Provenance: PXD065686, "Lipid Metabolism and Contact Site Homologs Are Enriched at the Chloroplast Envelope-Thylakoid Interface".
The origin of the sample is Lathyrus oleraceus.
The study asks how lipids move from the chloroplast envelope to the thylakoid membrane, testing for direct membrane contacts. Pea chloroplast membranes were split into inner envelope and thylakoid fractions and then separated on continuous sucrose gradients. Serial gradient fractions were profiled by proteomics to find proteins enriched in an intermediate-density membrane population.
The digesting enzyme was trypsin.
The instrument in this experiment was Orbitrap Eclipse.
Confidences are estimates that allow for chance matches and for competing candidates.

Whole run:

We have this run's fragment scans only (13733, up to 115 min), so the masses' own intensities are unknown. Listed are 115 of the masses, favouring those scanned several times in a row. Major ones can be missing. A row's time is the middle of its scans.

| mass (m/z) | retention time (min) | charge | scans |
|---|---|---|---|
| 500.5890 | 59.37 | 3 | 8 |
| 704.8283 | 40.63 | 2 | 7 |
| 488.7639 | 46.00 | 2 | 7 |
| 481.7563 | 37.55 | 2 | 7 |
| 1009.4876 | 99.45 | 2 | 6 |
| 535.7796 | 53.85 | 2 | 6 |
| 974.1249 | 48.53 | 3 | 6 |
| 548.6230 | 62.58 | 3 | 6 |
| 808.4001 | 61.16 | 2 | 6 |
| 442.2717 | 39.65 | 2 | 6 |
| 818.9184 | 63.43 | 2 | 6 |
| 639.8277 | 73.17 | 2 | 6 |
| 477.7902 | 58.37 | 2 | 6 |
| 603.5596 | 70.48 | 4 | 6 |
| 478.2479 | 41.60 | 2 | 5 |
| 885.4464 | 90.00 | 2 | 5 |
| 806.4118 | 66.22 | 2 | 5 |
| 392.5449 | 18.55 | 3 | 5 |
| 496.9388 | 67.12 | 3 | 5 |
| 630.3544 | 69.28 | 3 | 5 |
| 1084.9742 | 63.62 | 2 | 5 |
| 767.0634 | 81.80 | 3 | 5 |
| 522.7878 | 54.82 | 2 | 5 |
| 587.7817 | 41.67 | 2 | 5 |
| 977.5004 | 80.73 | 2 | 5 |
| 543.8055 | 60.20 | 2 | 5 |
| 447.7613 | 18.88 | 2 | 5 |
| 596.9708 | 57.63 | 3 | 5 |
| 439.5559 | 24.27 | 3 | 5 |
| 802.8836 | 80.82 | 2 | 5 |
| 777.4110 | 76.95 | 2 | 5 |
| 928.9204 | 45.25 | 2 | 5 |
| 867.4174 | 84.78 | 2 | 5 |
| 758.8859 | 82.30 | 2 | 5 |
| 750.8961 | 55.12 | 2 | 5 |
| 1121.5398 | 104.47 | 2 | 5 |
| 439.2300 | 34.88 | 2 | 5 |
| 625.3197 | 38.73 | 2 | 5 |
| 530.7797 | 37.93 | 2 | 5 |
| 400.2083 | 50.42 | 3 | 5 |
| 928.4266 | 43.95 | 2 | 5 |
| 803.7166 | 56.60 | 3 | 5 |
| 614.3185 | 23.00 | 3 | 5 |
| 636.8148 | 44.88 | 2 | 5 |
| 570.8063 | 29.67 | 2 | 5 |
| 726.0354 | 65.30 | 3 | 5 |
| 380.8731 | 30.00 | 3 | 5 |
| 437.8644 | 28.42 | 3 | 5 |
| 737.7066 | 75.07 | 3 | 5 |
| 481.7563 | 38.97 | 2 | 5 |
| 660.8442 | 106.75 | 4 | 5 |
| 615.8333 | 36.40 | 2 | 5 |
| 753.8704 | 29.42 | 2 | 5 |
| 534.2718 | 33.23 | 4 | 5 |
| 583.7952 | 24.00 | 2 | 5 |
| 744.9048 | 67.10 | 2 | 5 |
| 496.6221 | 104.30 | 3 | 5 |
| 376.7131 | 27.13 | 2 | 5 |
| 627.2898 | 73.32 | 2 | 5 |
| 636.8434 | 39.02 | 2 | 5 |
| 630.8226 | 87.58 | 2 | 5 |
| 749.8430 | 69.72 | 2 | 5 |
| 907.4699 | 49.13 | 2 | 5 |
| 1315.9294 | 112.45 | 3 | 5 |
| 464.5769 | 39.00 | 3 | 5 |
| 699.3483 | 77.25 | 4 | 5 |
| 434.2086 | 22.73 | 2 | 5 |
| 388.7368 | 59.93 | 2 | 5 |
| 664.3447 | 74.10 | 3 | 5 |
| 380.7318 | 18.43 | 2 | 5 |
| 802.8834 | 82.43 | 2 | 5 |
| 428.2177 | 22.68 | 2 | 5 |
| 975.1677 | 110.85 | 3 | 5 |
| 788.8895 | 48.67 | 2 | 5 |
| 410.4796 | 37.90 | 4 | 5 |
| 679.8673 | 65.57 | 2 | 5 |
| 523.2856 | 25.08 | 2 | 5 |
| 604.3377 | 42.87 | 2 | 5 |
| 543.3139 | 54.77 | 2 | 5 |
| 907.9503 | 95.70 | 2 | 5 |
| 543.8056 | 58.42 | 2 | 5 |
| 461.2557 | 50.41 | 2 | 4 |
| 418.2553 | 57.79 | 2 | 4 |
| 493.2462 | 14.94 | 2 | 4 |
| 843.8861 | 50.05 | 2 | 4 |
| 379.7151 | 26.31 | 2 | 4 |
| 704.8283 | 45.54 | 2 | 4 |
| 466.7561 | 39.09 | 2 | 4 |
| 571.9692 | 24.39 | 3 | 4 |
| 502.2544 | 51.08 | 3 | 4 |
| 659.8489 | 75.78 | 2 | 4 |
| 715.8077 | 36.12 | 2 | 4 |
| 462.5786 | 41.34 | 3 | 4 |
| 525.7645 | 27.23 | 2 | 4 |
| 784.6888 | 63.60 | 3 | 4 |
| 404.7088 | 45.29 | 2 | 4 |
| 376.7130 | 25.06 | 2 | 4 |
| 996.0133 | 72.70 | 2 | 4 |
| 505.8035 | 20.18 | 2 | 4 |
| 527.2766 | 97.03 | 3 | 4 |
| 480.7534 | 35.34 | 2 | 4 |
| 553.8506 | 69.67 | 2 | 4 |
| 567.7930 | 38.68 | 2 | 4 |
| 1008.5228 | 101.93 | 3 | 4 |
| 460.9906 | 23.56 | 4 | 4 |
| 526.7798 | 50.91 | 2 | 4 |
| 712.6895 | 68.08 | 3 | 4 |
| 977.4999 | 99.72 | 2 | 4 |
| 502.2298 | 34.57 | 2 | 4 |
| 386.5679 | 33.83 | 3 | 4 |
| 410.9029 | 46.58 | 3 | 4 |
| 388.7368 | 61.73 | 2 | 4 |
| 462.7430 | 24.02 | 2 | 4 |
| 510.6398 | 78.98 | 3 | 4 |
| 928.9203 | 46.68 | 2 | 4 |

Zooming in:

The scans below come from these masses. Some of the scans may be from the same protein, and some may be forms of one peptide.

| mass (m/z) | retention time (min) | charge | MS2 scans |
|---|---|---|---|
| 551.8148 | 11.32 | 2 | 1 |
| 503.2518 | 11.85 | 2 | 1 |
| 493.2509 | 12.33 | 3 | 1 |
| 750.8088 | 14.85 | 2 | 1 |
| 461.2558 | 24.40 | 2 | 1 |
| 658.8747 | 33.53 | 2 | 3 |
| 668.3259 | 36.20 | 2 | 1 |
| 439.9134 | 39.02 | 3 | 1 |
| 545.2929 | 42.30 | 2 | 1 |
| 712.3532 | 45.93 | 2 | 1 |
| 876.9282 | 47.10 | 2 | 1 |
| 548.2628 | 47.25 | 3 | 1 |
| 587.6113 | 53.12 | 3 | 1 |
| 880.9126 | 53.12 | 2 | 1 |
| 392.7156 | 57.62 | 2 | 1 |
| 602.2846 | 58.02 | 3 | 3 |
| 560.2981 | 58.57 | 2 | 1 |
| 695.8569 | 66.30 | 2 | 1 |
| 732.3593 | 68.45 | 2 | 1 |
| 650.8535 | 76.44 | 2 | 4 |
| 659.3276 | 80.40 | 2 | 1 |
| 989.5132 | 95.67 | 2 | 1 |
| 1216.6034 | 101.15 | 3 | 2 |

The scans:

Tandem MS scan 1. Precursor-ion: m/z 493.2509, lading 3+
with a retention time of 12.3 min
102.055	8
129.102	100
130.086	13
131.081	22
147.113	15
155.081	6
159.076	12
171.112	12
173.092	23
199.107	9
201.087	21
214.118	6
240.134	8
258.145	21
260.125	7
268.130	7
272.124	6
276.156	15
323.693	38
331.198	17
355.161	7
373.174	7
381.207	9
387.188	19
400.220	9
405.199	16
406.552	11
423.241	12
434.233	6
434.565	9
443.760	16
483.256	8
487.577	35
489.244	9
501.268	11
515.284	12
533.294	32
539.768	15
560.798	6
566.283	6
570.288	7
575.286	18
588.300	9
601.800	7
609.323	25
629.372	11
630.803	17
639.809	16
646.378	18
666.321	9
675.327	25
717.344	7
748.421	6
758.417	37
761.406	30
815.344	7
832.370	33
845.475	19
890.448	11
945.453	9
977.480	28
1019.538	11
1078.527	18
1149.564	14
Top hit: KAEATSEDLKEEK - 99%
From: MAR-binding filament-like protein 1-1 (KIW84_074473, A0A9D4ZZZ5)
Ion assignments: imm E (102.055), y1-H2O (129.102), y1-NH3 (130.086), y1 (147.113), int. AT-H2O (155.081), int. AT (173.092), int. AE (201.087), y2-H2O (258.145), int. ATS (260.125), int. AEA (272.124), y2 (276.156), y5^2+ (323.693), int. AEAT (373.174), y6^2+ (381.207), y3-H2O (387.188), b4 (400.220), y3 (405.199), b5-H2O (483.256), precursor-NH3^3+ (487.577), y8^2+ (489.244), b5 (501.268), y4-H2O (515.284), y4 (533.294), y9^2+ (539.768), y10-H2O^2+ (566.283), b6-H2O (570.288), y10^2+ (575.286), b6 (588.300), b11^2+ (601.800), y11-H2O^2+ (630.803), y11^2+ (639.809), y5 (646.378), b12^2+ (666.321), y12^2+ (675.327), b7 (717.344), y6 (761.406), b8-NH3 (815.344), b8 (832.370), y7 (890.448), b9 (945.453), y8 (977.480), y9 (1078.527), y10 (1149.564)

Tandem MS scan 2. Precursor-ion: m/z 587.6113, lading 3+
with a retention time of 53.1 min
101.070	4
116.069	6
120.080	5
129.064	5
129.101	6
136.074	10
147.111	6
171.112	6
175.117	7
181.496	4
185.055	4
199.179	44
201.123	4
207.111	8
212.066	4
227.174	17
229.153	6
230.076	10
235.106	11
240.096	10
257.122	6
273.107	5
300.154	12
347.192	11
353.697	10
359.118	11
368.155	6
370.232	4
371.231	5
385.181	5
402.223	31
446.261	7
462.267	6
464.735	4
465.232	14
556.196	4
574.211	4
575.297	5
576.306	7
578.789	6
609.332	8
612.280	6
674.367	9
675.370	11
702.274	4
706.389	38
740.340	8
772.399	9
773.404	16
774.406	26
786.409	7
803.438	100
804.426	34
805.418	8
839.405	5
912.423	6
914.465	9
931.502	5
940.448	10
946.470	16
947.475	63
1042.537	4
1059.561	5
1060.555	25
Top hit: DNESQQQQPPFSSLR - 99%
From: DUF7887 domain-containing protein (KIW84_040311, A0A9D4X6R6)
Ion assignments: imm Q (101.070), imm F (120.080), y1 (175.117), b2-H2O (212.066), b2 (230.076), y6^2+ (353.697), b3 (359.118), int. QQQ (385.181), y7^2+ (402.223), y4 (462.267), b5-H2O (556.196), b5 (574.211), y5 (609.332), b6 (702.274), y6 (706.389), y7-NH3 (786.409), y7 (803.438), y8-NH3 (914.465), y8 (931.502), y9-NH3 (1042.537), y9 (1059.561)

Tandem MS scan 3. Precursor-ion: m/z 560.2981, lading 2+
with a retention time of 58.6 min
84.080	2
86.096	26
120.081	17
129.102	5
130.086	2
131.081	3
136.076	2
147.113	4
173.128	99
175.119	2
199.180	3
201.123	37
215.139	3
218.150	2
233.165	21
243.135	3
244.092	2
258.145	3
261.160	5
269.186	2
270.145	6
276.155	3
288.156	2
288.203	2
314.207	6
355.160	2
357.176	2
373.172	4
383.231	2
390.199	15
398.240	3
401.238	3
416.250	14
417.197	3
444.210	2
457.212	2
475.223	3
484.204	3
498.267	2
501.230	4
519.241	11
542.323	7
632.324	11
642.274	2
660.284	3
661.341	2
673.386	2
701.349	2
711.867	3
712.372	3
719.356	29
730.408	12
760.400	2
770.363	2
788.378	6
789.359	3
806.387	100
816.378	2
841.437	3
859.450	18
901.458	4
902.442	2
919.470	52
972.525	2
Top hit: SLISSLENEK - 99%
From: MAR-binding filament-like protein 1-1 (KIW84_074473, A0A9D4ZZZ5)
Ion assignments: imm K-NH3 (84.080), imm L/I (86.096), y1-H2O (129.102), y1-NH3 (130.086), y1 (147.113), a2 (173.128), b2 (201.123), int. LE-CO (215.139), int. LE (243.135), int. EN (244.092), y2-H2O (258.145), int. ISS-H2O (270.145), y2 (276.155), int. ISS (288.156), b3 (314.207), int. LEN (357.176), y3-NH3 (373.172), b4-H2O (383.231), y3 (390.199), b4 (401.238), int. SSLE (417.197), int. SLEN (444.210), y4-H2O (501.230), y4 (519.241), y5 (632.324), y6-H2O (701.349), y6 (719.356), y7-H2O (788.378), y7-NH3 (789.359), y7 (806.387), y8-H2O (901.458), y8-NH3 (902.442), y8 (919.470)
Probable co-eluting peptide: FLEGGSLPTAK (2+, m/z 560.31): y2 (218.150), b2 (261.160), y4 (416.250), y7 (673.386), y8 (730.408), y9 (859.450)

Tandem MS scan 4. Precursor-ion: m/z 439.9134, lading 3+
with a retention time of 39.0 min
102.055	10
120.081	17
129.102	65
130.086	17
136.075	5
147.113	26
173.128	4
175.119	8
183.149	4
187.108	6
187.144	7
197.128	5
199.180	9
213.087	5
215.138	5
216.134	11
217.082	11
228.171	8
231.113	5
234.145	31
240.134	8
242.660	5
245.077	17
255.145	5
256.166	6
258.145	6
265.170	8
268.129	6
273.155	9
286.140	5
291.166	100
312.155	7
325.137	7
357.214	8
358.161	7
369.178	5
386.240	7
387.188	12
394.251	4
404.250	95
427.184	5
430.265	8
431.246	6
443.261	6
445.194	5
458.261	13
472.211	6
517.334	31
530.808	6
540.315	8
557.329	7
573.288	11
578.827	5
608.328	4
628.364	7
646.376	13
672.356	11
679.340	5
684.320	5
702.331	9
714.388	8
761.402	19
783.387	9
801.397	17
Top hit: VKETVN[Deamidated]EIIGSK - 99%
From: Cyanobacterial aminoacyl-tRNA synthetase CAAD domain-containing protein (KIW84_045588, A0A9D4XJG1)
Ion assignments: imm E (102.055), y1-H2O (129.102), y1-NH3 (130.086), y1 (147.113), y2-H2O (216.134), int. N[Deamidated]E-CO (217.082), b2 (228.171), y2 (234.145), int. KE-H2O (240.134), int. N[Deamidated]E (245.077), int. KE (258.145), y3-H2O (273.155), y3 (291.166), b3 (357.214), int. N[Deamidated]EI (358.161), y4-H2O (386.240), y4 (404.250), a4 (430.265), int. ETVN[Deamidated] (445.194), b4 (458.261), y5 (517.334), b5 (557.329), y6-H2O (628.364), y6 (646.376), b6 (672.356), y7 (761.402), b7-H2O (783.387), b7 (801.397)

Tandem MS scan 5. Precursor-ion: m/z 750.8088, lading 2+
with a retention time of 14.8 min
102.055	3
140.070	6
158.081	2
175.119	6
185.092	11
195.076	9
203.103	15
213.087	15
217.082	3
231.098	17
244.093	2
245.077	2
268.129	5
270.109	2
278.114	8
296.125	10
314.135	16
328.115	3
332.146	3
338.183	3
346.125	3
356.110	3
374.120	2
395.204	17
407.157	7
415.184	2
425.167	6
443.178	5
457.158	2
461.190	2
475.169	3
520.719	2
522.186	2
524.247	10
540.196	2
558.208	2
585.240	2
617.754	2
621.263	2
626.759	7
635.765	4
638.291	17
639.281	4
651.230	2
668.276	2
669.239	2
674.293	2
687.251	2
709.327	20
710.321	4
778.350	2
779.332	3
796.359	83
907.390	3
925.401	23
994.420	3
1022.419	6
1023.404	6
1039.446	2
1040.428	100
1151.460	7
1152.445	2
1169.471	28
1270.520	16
Top hit: ETTEN[Deamidated]ESANEGYR - 99%
From: Photosystem II protein D1 (psbA, P06585)
Ion assignments: a1 (102.055), y1 (175.119), a2 (203.103), b2-H2O (213.087), int. ES (217.082), b2 (231.098), int. NE (244.093), int. EN[Deamidated] (245.077), b3-H2O (314.135), int. TEN[Deamidated]-H2O (328.115), b3 (332.146), y2 (338.183), int. TEN[Deamidated] (346.125), int. EN[Deamidated]E-H2O (356.110), int. EN[Deamidated]E (374.120), y3 (395.204), b4-H2O (443.178), b4 (461.190), int. TEN[Deamidated]E (475.169), y9^2+ (520.719), y4 (524.247), b5-H2O (558.208), y10^2+ (585.240), y5-NH3 (621.263), y11-H2O^2+ (626.759), y11^2+ (635.765), y5 (638.291), b6-H2O (687.251), y6 (709.327), y7-H2O (778.350), y7-NH3 (779.332), y7 (796.359), y8-H2O (907.390), y8 (925.401), y9-H2O (1022.419), y9-NH3 (1023.404), y9 (1040.428), y10-H2O (1151.460), y10-NH3 (1152.445), y10 (1169.471), y11 (1270.520)

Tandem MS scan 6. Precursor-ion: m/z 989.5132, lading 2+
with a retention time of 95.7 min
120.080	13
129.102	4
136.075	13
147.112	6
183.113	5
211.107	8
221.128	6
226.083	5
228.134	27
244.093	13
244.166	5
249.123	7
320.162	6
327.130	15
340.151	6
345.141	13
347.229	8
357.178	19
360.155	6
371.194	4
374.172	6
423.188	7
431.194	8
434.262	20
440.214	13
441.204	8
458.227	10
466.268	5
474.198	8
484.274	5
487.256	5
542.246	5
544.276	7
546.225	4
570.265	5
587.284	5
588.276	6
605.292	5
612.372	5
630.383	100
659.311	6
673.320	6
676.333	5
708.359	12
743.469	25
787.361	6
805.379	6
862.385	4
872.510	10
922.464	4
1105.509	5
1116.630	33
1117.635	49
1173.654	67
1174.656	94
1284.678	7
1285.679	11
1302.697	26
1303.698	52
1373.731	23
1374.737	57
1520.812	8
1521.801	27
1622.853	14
Top hit: LNETFAEGPFELPVSSIK - 99%
From: UOS1 (Q8S4X1)
Ion assignments: imm F (120.080), y1-H2O (129.102), y1 (147.112), b2-NH3 (211.107), int. TF-CO (221.128), int. NE-H2O (226.083), b2 (228.134), int. NE (244.093), int. TF (249.123), int. TFA (320.162), int. NET-H2O (327.130), b3-NH3 (340.151), int. NET (345.141), y3 (347.229), b3 (357.178), int. PVSS (371.194), int. PFE (374.172), int. EGPF (431.194), y4 (434.262), b4-H2O (440.214), b4-NH3 (441.204), b4 (458.227), int. PVSSI (484.274), int. PFEL (487.256), b5-H2O (587.284), b5-NH3 (588.276), b5 (605.292), y6-H2O (612.372), y6 (630.383), b6-NH3 (659.311), b6 (676.333), y7 (743.469), b7-H2O (787.361), b7 (805.379), b8 (862.385), y8 (872.510), y10 (1116.630), y11 (1173.654), y11 iso1 (1174.656), y12-H2O (1284.678), y12-NH3 (1285.679), y12 (1302.697), y13 (1373.731), y14 (1520.812)

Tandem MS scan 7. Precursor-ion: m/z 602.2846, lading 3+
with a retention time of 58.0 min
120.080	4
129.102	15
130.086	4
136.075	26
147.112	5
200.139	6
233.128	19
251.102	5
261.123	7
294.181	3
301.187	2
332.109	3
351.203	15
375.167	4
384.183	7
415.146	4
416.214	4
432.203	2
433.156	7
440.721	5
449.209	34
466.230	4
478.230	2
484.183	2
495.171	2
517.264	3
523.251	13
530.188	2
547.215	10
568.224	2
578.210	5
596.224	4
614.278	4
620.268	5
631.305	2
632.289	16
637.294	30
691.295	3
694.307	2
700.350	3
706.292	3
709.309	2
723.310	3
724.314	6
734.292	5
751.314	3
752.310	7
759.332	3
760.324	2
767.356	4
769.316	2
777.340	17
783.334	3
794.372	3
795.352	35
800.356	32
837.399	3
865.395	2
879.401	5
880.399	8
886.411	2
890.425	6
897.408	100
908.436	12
Top hit: unassigned

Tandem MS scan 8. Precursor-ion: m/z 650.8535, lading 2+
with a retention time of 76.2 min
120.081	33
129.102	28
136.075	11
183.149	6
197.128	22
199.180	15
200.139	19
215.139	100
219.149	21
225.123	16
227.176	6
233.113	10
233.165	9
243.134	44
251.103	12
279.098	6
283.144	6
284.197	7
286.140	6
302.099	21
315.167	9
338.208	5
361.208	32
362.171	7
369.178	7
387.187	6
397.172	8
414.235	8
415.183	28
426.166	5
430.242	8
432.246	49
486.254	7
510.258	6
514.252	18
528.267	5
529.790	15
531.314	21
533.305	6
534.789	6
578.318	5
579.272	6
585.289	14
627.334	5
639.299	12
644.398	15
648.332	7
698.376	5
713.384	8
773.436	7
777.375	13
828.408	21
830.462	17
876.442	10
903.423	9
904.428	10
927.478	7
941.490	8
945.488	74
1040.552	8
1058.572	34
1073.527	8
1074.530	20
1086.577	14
Top hit: unidentified

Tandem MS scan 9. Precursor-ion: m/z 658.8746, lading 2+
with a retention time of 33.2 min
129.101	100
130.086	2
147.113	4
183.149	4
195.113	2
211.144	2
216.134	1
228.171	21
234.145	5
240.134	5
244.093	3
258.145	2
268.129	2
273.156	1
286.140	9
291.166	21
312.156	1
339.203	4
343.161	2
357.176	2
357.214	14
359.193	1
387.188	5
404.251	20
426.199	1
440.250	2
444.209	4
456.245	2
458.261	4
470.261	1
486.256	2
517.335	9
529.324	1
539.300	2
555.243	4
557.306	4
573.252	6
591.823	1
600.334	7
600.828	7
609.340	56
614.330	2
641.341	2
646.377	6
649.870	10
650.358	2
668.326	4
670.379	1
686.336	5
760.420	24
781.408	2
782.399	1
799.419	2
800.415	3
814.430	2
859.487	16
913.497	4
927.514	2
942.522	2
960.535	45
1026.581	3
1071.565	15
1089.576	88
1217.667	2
Compared with scan 4, the neutral mass is about 0.98 Da lighter. The peaks in common include that scan's b3, b4, y1, y2, y3, y4, y5 and y6. Shifted by that mass: that scan's b7 to 800.415, y7 to 760.420.
Top hit: VKETVNEIIGSK - 99%
From: Cyanobacterial aminoacyl-tRNA synthetase CAAD domain-containing protein (KIW84_045588, A0A9D4XJG1)
Ion assignments: y1-H2O (129.101), y1-NH3 (130.086), y1 (147.113), b2-NH3 (211.144), y2-H2O (216.134), b2 (228.171), y2 (234.145), int. KE-H2O (240.134), int. NE (244.093), int. KE (258.145), y3-H2O (273.156), y3 (291.166), b3-H2O (339.203), int. VNE (343.161), int. NEI (357.176), b3 (357.214), int. KET (359.193), y4 (404.251), b4-H2O (440.250), int. ETVN (444.209), int. VNEI (456.245), b4 (458.261), int. NEII (470.261), y5 (517.335), y11-H2O^2+ (600.334), y11-NH3^2+ (600.828), y11^2+ (609.340), y6 (646.377), precursor-H2O^2+ (649.870), precursor-NH3^2+ (650.358), y7 (760.420), b7-H2O (782.399), b7 (800.415), y8 (859.487), b8 (913.497), y9-H2O (942.522), y9 (960.535), b9 (1026.581), y10-H2O (1071.565), y10 (1089.576), y11 (1217.667)

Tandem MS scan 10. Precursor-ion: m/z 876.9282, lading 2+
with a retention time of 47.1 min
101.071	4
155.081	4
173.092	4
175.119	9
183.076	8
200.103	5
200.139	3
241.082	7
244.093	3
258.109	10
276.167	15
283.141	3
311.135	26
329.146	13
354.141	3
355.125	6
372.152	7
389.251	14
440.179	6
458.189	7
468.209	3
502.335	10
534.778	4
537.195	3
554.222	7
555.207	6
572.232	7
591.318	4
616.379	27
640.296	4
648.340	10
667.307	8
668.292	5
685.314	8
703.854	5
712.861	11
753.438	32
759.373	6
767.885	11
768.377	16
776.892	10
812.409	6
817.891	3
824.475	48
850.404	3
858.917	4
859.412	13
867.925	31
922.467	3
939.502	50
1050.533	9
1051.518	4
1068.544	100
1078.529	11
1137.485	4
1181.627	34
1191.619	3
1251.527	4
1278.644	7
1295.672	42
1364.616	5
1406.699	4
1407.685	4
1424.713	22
Top hit: EAQENIEDAHNLITR - 99%
From: MAR-binding filament-like protein 1-1 (KIW84_074473, A0A9D4ZZZ5)
Ion assignments: imm Q (101.071), a2 (173.092), y1 (175.119), b2-H2O (183.076), int. AQ (200.103), int. EN (244.093), int. QE (258.109), y2 (276.167), b3-H2O (311.135), b3 (329.146), int. QEN-H2O (354.141), int. QEN (372.152), y3 (389.251), b4-H2O (440.179), b4 (458.189), y4 (502.335), y9^2+ (534.778), b5-H2O (554.222), b5-NH3 (555.207), b5 (572.232), y10^2+ (591.318), y5 (616.379), y11^2+ (648.340), b6-H2O (667.307), b6-NH3 (668.292), b6 (685.314), y12-H2O^2+ (703.854), y12^2+ (712.861), y6 (753.438), y13-H2O^2+ (767.885), y13-NH3^2+ (768.377), y13^2+ (776.892), y14^2+ (812.409), y7 (824.475), precursor-H2O^2+ (867.925), y8-NH3 (922.467), y8 (939.502), y9-H2O (1050.533), y9-NH3 (1051.518), y9 (1068.544), b10 (1137.485), y10 (1181.627), b11 (1251.527), y11-NH3 (1278.644), y11 (1295.672), b12 (1364.616), y12-H2O (1406.699), y12-NH3 (1407.685), y12 (1424.713)

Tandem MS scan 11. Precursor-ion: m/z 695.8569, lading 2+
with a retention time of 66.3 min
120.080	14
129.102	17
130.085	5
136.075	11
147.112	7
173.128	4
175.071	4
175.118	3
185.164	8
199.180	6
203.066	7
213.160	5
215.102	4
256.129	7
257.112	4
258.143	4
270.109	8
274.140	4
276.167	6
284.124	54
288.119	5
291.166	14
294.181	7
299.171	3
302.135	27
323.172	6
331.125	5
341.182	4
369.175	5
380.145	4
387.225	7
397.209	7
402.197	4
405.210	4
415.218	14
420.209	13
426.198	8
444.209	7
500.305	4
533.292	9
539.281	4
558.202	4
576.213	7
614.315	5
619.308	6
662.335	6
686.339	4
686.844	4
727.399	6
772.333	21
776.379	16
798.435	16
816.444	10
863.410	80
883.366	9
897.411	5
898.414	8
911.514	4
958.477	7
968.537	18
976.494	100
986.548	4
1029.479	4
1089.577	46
Top hit: N[Deamidated]SVILSNELEGSK - 99%
From: MAR-binding filament-like protein 1-1 (KIW84_074473, A0A9D4ZZZ5)
Ion assignments: y1-H2O (129.102), y1-NH3 (130.085), y1 (147.112), a2 (175.071), int. VI-CO (185.164), b2 (203.066), int. VI (213.160), a3 (274.140), b3-H2O (284.124), y3 (291.166), b3 (302.135), int. SNE (331.125), a4 (387.225), b4-H2O (397.209), y4-H2O (402.197), b4 (415.218), y4 (420.209), int. LSNE (444.209), y5 (533.292), y6 (662.335), precursor-H2O^2+ (686.844), y7 (776.379), y8 (863.410), y9-H2O (958.477), y9 (976.494), y10 (1089.577)

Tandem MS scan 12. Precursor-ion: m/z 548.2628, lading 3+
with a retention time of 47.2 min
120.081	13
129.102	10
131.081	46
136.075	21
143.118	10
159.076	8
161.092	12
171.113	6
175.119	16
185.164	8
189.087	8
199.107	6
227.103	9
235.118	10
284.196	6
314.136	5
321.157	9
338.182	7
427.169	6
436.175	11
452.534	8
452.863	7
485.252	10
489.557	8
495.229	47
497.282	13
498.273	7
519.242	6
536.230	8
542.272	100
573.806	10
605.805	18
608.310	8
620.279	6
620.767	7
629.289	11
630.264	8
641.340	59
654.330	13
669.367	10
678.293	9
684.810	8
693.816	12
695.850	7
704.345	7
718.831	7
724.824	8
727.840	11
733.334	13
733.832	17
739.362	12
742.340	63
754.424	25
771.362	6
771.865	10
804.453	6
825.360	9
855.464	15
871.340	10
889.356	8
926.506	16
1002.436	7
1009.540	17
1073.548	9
Top hit: TSM[Oxidation]PHM[Oxidation]ATLVGFYR - 99%
From: N-acetyltransferase domain-containing protein (KIW84_023260, A0A9D4YGZ8)
Ion assignments: imm F (120.081), imm Y (136.075), a2 (161.092), y1 (175.119), b2 (189.087), int. PH (235.118), y2-NH3 (321.157), y2 (338.182), b8-H2O^2+ (436.175), y3 (485.252), y4 (542.272), y10-CH4SO^2+ (573.806), y10^2+ (605.805), y5 (641.340), y11^2+ (654.330), y12-CH4SO^2+ (695.850), y12^2+ (727.840), y13-CH4SO^2+ (739.362), y6 (754.424), y13^2+ (771.362), y13^2+ iso1 (771.865), b8-CH4SO (825.360), y7 (855.464), b8-H2O (871.340), b8 (889.356), y8 (926.506), b9 (1002.436), y9-CH4SO (1009.540), y9 (1073.548)

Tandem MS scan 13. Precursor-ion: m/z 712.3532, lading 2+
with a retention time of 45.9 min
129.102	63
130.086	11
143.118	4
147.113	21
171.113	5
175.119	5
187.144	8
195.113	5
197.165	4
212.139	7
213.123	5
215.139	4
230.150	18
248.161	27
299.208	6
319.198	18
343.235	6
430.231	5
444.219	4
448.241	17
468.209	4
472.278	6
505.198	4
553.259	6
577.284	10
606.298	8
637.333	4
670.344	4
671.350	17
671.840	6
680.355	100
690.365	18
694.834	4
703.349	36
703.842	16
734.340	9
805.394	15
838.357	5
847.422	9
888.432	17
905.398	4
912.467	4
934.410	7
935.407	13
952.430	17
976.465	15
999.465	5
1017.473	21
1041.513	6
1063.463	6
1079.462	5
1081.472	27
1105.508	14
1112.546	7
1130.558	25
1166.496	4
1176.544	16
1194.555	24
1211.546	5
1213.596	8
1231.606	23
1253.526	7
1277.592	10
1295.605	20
Top hit: KTIEM[Oxidation]DLEEATK - 99%
From: MAR-binding filament-like protein 1-1 (KIW84_074473, A0A9D4ZZZ5)
Ion assignments: y1-H2O (129.102), y1-NH3 (130.086), y1 (147.113), int. TI-CO (187.144), b2-H2O (212.139), b2-NH3 (213.123), int. TI (215.139), b2 (230.150), y2 (248.161), y3 (319.198), b3 (343.235), y4-H2O (430.231), y4 (448.241), y8-NH3^2+ (468.209), b4 (472.278), int. IEM[Oxidation]D (505.198), b9^2+ (553.259), y5 (577.284), b6-CH4SO (670.344), precursor-CH4SO^2+ (680.355), y6 (690.365), precursor-H2O^2+ (703.349), precursor-NH3^2+ (703.842), b6 (734.340), y7 (805.394), b7 (847.422), y8-CH4SO (888.432), b8-CH4SO (912.467), y8-NH3 (935.407), y8 (952.430), b8 (976.465), y9-CH4SO (1017.473), b9-CH4SO (1041.513), y9-H2O (1063.463), y9 (1081.472), b9 (1105.508), b10-CH4SO (1112.546), y10-CH4SO (1130.558), b10 (1176.544), y10 (1194.555), b11-CH4SO (1213.596), y11-CH4SO (1231.606), b11 (1277.592), y11 (1295.605)

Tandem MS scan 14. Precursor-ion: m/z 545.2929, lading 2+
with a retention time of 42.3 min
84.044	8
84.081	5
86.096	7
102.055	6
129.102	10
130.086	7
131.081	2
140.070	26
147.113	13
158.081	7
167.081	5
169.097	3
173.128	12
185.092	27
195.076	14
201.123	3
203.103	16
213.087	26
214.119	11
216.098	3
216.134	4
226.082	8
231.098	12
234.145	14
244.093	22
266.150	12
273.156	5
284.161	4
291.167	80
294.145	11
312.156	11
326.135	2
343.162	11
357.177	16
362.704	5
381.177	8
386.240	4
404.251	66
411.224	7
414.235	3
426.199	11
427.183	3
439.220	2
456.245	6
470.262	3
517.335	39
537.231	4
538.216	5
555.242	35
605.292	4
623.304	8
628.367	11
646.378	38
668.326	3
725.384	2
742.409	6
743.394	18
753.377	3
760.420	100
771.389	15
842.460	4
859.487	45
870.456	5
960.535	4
Relative to scan 9, the neutral mass is about 227.16 Da lighter. The peaks in common include scan 9's y2, y3, y4, y5, y6, y7, y8 and y9. Moved by the same mass: scan 9's b4 to 231.098 (b2 here).
Top hit: ETVNEIIGSK - 99%
From: Cyanobacterial aminoacyl-tRNA synthetase CAAD domain-containing protein (KIW84_045588, A0A9D4XJG1)
Ion assignments: imm E-H2O (84.044), imm K-NH3 (84.081), imm L/I (86.096), a1 (102.055), y1-H2O (129.102), y1-NH3 (130.086), y1 (147.113), int. TV-CO (173.128), int. TV (201.123), a2 (203.103), b2-H2O (213.087), int. VN (214.119), int. NE-CO (216.098), y2-H2O (216.134), int. NE-H2O (226.082), b2 (231.098), y2 (234.145), int. NE (244.093), y3-H2O (273.156), y3 (291.167), b3-H2O (312.156), int. VNE (343.162), int. NEI (357.177), y4-H2O (386.240), y4 (404.251), b4-H2O (426.199), b4-NH3 (427.183), int. VNEI (456.245), int. NEII (470.262), y5 (517.335), b5-H2O (555.242), y6-H2O (628.367), y6 (646.378), b6-H2O (668.326), y7-H2O (742.409), y7-NH3 (743.394), y7 (760.420), y8-NH3 (842.460), y8 (859.487), y9 (960.535)

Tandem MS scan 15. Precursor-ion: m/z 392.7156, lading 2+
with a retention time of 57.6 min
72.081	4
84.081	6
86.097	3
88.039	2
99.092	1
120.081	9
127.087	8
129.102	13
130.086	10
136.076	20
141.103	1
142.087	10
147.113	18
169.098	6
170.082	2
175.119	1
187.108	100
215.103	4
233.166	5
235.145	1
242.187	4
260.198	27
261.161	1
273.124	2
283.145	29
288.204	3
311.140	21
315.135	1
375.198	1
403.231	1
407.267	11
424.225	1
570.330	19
Top hit: unidentified

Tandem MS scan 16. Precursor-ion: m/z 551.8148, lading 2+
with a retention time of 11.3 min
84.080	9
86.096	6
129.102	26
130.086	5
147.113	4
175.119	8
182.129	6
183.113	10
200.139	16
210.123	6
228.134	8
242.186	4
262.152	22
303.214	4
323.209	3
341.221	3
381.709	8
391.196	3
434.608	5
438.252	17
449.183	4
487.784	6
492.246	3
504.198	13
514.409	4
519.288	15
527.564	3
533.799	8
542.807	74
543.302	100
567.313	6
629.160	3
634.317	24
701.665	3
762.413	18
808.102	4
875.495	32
Top hit: QVLKDKESR - 99%
From: MAR-binding filament-like protein 1-1 (KIW84_074473, A0A9D4ZZZ5)
Ion assignments: imm K-NH3 (84.080), imm L/I (86.096), y1 (175.119), a2 (200.139), b2-H2O (210.123), b2 (228.134), int. LK (242.186), y2 (262.152), b3-H2O (323.209), b3 (341.221), y6^2+ (381.709), y3 (391.196), y7^2+ (438.252), y8^2+ (487.784), y4 (519.288), precursor-H2O^2+ (542.807), precursor-NH3^2+ (543.302), b5-NH3 (567.313), y5 (634.317), y6 (762.413), y7 (875.495)

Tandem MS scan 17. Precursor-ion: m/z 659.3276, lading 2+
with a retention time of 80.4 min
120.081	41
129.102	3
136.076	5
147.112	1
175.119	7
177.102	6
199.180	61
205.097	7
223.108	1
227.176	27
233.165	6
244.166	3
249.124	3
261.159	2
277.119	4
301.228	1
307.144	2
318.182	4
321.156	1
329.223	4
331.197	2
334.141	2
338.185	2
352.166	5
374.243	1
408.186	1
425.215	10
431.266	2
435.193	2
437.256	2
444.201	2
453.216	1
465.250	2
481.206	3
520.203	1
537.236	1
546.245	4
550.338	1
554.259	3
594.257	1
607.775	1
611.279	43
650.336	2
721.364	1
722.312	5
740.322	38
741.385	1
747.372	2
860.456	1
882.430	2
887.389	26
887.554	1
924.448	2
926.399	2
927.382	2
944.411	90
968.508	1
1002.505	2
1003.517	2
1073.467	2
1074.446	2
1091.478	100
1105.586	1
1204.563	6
Top hit: LLFGFEGESYR - 99%
From: UOS1 (Q8S4X1)
Ion assignments: imm F (120.081), imm Y (136.076), y1 (175.119), int. FG-CO (177.102), a2 (199.180), int. FG (205.097), b2 (227.176), int. LF-CO (233.165), int. FE-CO (249.124), int. LF (261.159), int. FE (277.119), int. LFG (318.182), y2-NH3 (321.156), int. GFE (334.141), y2 (338.185), int. FGF (352.166), b3 (374.243), y3-NH3 (408.186), y3 (425.215), b4 (431.266), y7-H2O^2+ (435.193), y7^2+ (444.201), int. LFGF (465.250), int. FGFE (481.206), y4-NH3 (537.236), y9^2+ (546.245), y4 (554.259), y5-NH3 (594.257), y5 (611.279), y6-H2O (722.312), y6 (740.322), y7 (887.389), y8-H2O (926.399), y8-NH3 (927.382), y8 (944.411), y9-H2O (1073.467), y9-NH3 (1074.446), y9 (1091.478), y10 (1204.563)

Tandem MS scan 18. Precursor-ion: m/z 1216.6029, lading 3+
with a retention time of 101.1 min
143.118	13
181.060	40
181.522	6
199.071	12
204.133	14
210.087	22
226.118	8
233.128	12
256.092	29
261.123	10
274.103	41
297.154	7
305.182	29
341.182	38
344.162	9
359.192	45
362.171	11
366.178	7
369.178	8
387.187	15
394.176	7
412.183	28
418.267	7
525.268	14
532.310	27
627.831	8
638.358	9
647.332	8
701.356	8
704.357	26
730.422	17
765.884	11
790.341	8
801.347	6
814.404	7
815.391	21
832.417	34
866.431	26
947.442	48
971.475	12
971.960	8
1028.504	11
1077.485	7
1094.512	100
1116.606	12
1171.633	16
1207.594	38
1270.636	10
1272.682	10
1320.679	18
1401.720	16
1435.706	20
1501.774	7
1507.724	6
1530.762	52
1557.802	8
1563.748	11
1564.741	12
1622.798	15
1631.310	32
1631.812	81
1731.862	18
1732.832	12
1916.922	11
Top hit: ESGIPYTIVRPC[Carbamidomethyl]ALTEEPAGADLIFDQGDNITGK - 99%
From: UOS1 (Q8S4X1)
Ion assignments: b2-H2O (199.071), y2 (204.133), int. PAG (226.118), int. PY-CO (233.128), b3-H2O (256.092), int. PY (261.123), b3 (274.103), int. PAGA (297.154), y3 (305.182), int. PYT-H2O (344.162), a4 (359.192), int. PYT (362.171), b4-H2O (369.178), b4 (387.187), int. PAGAD (412.183), y4 (418.267), int. PAGADL (525.268), y5 (532.310), y6 (647.332), y7 (704.357), int. PYTIVR (730.422), y8-H2O (814.404), y8-NH3 (815.391), y8 (832.417), y17^2+ (866.431), y9 (947.442), y10-NH3 (1077.485), y10 (1094.512), b10 (1116.606), y11 (1207.594), y12 (1320.679), y13 (1435.706), b14 (1557.802), y15 (1563.748), y15 iso1 (1564.741), y30-NH3^2+ (1622.798), y30^2+ (1631.310), y30^2+ iso1 (1631.812), y17 (1731.862), b17 (1916.922)

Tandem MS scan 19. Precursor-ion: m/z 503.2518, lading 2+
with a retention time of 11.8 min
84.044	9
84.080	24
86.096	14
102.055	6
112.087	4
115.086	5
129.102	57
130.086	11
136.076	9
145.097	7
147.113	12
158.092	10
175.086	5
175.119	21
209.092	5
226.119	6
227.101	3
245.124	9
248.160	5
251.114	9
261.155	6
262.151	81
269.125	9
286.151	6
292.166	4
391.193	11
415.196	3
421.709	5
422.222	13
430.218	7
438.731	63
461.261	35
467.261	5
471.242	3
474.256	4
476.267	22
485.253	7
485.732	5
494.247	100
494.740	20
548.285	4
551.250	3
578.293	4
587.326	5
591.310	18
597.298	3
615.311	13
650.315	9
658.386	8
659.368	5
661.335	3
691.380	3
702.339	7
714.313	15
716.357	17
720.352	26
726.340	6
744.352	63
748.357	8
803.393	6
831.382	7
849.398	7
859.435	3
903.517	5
Top hit: ERESLESR - 99%
From: MAR-binding filament-like protein 1-1 (KIW84_074473, A0A9D4ZZZ5)
Ion assignments: imm E-H2O (84.044), imm L/I (86.096), a1 (102.055), imm R-NH3 (112.087), y1-NH3 (158.092), y1 (175.119), y2-NH3 (245.124), y2 (262.151), b2-NH3 (269.125), b2 (286.151), y3 (391.193), b3 (415.196), y7-NH3^2+ (430.218), y7^2+ (438.731), precursor-H2O^2+ (494.247), precursor-NH3^2+ (494.740), y5 (591.310), b5-H2O (597.298), b5 (615.311), y6-H2O (702.339), a6 (716.357), y6 (720.352), b6-H2O (726.340), b6 (744.352), a7 (803.393), b7 (831.382), y7-NH3 (859.435)

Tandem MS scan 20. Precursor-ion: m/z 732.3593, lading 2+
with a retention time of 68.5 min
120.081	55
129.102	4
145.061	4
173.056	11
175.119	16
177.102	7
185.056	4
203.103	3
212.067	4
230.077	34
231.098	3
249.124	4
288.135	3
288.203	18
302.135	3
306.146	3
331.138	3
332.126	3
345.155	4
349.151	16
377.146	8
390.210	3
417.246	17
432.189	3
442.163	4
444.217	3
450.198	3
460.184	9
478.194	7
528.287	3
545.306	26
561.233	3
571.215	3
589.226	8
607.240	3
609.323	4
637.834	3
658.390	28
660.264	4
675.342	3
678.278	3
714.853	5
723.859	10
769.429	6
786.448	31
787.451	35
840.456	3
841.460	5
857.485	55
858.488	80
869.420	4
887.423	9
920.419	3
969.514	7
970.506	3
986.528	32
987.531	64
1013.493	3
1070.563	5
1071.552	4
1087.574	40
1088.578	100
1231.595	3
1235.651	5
Top hit: DGGFTEAQLQELR - 99%
From: non-specific serine/threonine protein kinase (KIW84_022900, A0A9D5B780)
Ion assignments: imm F (120.081), a2 (145.061), b2 (173.056), y1 (175.119), int. TE-CO (203.103), b3-H2O (212.067), b3 (230.077), int. TE (231.098), int. FT (249.124), int. GFT-H2O (288.135), y2 (288.203), int. TEA (302.135), int. GFT (306.146), a4 (349.151), b4 (377.146), y3 (417.246), a5 (450.198), b5-H2O (460.184), b5 (478.194), y4 (545.306), b6-H2O (589.226), b6 (607.240), y5 (658.390), b7-H2O (660.264), b7 (678.278), y6-NH3 (769.429), y6 (786.448), y7-NH3 (840.456), y7 (857.485), y8 (986.528), y9 (1087.574)

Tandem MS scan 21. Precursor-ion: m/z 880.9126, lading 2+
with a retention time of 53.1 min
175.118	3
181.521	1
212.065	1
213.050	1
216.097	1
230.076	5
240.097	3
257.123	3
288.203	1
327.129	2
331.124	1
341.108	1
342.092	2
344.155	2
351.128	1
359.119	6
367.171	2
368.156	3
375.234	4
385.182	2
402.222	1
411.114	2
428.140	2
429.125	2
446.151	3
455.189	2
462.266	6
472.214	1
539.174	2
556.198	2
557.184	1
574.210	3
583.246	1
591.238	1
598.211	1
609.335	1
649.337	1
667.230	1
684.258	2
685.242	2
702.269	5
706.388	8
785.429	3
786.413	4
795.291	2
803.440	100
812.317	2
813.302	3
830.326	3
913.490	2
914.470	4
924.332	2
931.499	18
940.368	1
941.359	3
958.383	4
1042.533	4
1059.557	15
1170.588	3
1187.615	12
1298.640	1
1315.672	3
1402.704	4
Same neutral mass as scan 2, in a different charge state and at about the same time. Recurring here: that scan's y1, y4, y5, y6, y7, y7^2+, y8 and y9.
Top hit: DNESQQQQPPFSSLR - 99%
From: DUF7887 domain-containing protein (KIW84_040311, A0A9D4X6R6)
Ion assignments: y1 (175.118), b2-H2O (212.065), b2-NH3 (213.050), int. SQ (216.097), b2 (230.076), int. QQ (257.123), y2 (288.203), a3 (331.124), b3-H2O (341.108), b3-NH3 (342.092), int. SQQ (344.155), b3 (359.119), y3 (375.234), int. QQQ (385.182), y7^2+ (402.222), b4-H2O (428.140), b4-NH3 (429.125), b4 (446.151), y4 (462.266), int. SQQQ (472.214), b5-H2O (556.198), b5-NH3 (557.184), b5 (574.210), y5 (609.335), y11-H2O^2+ (649.337), b6-H2O (684.258), b6-NH3 (685.242), b6 (702.269), y6 (706.388), y7-H2O (785.429), y7-NH3 (786.413), y7 (803.440), b7-H2O (812.317), b7-NH3 (813.302), b7 (830.326), y8-H2O (913.490), y8-NH3 (914.470), y8 (931.499), b8-H2O (940.368), b8-NH3 (941.359), b8 (958.383), y9-NH3 (1042.533), y9 (1059.557), y10-NH3 (1170.588), y10 (1187.615), y11-NH3 (1298.640), y11 (1315.672), y12 (1402.704)

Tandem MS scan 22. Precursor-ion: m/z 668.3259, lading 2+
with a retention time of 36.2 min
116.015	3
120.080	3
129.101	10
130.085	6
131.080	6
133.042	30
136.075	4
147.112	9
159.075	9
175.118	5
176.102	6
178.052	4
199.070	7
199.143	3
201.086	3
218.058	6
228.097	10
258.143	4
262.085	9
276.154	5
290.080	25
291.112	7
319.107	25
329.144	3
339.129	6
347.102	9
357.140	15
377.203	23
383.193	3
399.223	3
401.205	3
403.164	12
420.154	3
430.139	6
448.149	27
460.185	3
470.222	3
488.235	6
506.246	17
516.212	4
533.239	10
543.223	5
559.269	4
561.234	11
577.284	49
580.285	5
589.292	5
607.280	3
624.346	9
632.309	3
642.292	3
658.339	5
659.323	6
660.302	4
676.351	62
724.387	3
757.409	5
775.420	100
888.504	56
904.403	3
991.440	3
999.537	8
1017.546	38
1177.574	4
Top hit: TGC[Carbamidomethyl]EIVVAETEK - 99%
From: SRP54-type proteins GTP-binding domain-containing protein (KIW84_045153, A0A9D5ARC7)
Ion assignments: y1-H2O (129.101), y1-NH3 (130.085), a2 (131.080), imm C(cam) (133.042), y1 (147.112), b2 (159.075), int. VV (199.143), int. AE (201.086), int. GC[Carbamidomethyl] (218.058), y2-H2O (258.143), int. C[Carbamidomethyl]E-CO (262.085), y2 (276.154), int. C[Carbamidomethyl]E (290.080), a3 (291.112), b3 (319.107), int. GC[Carbamidomethyl]E (347.102), y3 (377.203), int. VVAE (399.223), int. VAET (401.205), int. C[Carbamidomethyl]EI (403.164), a4 (420.154), b4-H2O (430.139), b4 (448.149), int. GC[Carbamidomethyl]EI (460.185), y4-H2O (488.235), y4 (506.246), a5 (533.239), b5-H2O (543.223), y5-H2O (559.269), b5 (561.234), y5 (577.284), y10-H2O^2+ (580.285), y10^2+ (589.292), a6 (632.309), b6-H2O (642.292), y6-H2O (658.339), precursor-H2O^2+ (659.323), b6 (660.302), y6 (676.351), y7-H2O (757.409), y7 (775.420), y8 (888.504), y9-H2O (999.537), y9 (1017.546), y10 (1177.574)

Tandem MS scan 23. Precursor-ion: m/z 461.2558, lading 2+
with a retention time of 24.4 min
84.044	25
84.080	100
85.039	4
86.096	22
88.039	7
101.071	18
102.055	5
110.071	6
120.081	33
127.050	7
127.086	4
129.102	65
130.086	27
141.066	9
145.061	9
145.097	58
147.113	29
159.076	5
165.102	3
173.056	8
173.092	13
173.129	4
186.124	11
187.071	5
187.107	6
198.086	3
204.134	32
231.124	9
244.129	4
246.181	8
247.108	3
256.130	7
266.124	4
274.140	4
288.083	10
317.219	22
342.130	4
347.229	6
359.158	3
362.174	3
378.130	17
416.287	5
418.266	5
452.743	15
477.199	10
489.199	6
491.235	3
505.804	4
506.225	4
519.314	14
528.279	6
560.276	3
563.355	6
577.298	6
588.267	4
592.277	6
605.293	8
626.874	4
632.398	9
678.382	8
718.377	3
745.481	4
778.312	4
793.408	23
Top hit: KDDFVLGK - 99%
From: non-specific serine/threonine protein kinase (KIW84_022900, A0A9D5B780)
Ion assignments: imm K-NH3 (84.080), imm L/I (86.096), imm D (88.039), imm F (120.081), y1-H2O (129.102), y1-NH3 (130.086), y1 (147.113), y2-H2O (186.124), y2-NH3 (187.107), y2 (204.134), b2 (244.129), y3 (317.219), b3-NH3 (342.130), b3 (359.158), int. DDF (378.130), y4 (416.287), precursor-NH3^2+ (452.743), int. DDFV (477.199), b4-NH3 (489.199), b4 (506.225), y5 (563.355), a5 (577.298), b5-NH3 (588.267), b5 (605.293), y6 (678.382), b6 (718.377), y7 (793.408)
Probable co-eluting peptide: TADGDEGGKHQLITATVK (4+, m/z 460.99): b2 (173.092), y2 (246.181), y3 (347.229), y4 (418.266), y5 (519.314), y6 (632.398), y7 (745.481)

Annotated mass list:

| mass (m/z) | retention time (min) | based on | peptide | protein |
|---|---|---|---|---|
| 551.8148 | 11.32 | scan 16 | QVLKDKESR | MAR-binding filament-like protein 1-1 (A0A9D4ZZZ5) |
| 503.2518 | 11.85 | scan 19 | ERESLESR | MAR-binding filament-like protein 1-1 (A0A9D4ZZZ5) |
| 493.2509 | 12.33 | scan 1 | KAEATSEDLKEEK | MAR-binding filament-like protein 1-1 (A0A9D4ZZZ5) |
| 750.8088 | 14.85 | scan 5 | ETTEN[Deamidated]ESANEGYR | psbA |
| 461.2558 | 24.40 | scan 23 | KDDFVLGK | non-specific serine/threonine protein kinase (A0A9D5B780) |
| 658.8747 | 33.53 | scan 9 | VKETVNEIIGSK | Cyanobacterial aminoacyl-tRNA synthetase CAAD domain-containing protein (A0A9D4XJG1) |
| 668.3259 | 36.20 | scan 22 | TGC[Carbamidomethyl]EIVVAETEK | SRP54-type proteins GTP-binding domain-containing protein (A0A9D5ARC7) |
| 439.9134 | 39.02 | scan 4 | VKETVN[Deamidated]EIIGSK | Cyanobacterial aminoacyl-tRNA synthetase CAAD domain-containing protein (A0A9D4XJG1) |
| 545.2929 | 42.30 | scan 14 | ETVNEIIGSK | Cyanobacterial aminoacyl-tRNA synthetase CAAD domain-containing protein (A0A9D4XJG1) |
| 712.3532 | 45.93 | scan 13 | KTIEM[Oxidation]DLEEATK | MAR-binding filament-like protein 1-1 (A0A9D4ZZZ5) |
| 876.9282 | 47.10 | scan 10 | EAQENIEDAHNLITR | MAR-binding filament-like protein 1-1 (A0A9D4ZZZ5) |
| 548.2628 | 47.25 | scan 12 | TSM[Oxidation]PHM[Oxidation]ATLVGFYR | N-acetyltransferase domain-containing protein (A0A9D4YGZ8) |
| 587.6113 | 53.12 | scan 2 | DNESQQQQPPFSSLR | DUF7887 domain-containing protein (A0A9D4X6R6) |
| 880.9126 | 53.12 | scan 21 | DNESQQQQPPFSSLR | DUF7887 domain-containing protein (A0A9D4X6R6) |
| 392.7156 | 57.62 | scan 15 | unassigned | - |
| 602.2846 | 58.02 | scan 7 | unassigned | - |
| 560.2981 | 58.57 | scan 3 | SLISSLENEK | MAR-binding filament-like protein 1-1 (A0A9D4ZZZ5) |
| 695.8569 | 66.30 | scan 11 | N[Deamidated]SVILSNELEGSK | MAR-binding filament-like protein 1-1 (A0A9D4ZZZ5) |
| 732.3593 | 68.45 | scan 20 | DGGFTEAQLQELR | non-specific serine/threonine protein kinase (A0A9D5B780) |
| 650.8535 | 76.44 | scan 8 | unassigned | - |
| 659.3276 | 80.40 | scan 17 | LLFGFEGESYR | UOS1 (Q8S4X1) |
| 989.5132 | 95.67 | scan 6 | LNETFAEGPFELPVSSIK | UOS1 (Q8S4X1) |
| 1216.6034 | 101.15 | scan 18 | ESGIPYTIVRPC[Carbamidomethyl]ALTEEPAGADLIFDQGDNITGK | UOS1 (Q8S4X1) |

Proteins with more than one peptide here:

- Scans 1, 3, 10, 11, 13, 16 and 19: 7 peptides of MAR-binding filament-like protein 1-1 (KIW84_074473, A0A9D4ZZZ5). These scans cover residues 647-659, 675-695, 703-725, 741-755 and 759-766 of its 829 residues.
- Scans 4, 9 and 14: 2 peptides of Cyanobacterial aminoacyl-tRNA synthetase CAAD domain-containing protein (KIW84_045588, A0A9D4XJG1). These scans cover residues 156-167 of its 167 residues.
- Scans 6, 17 and 18: 3 peptides of UOS1 (Q8S4X1). These scans cover residues 278-288, 439-456 and 514-547 of its 620 residues.
- Scans 20 and 23: 2 peptides of non-specific serine/threonine protein kinase (KIW84_022900, A0A9D5B780). These scans cover residues 144-151 and 510-522 of its 575 residues.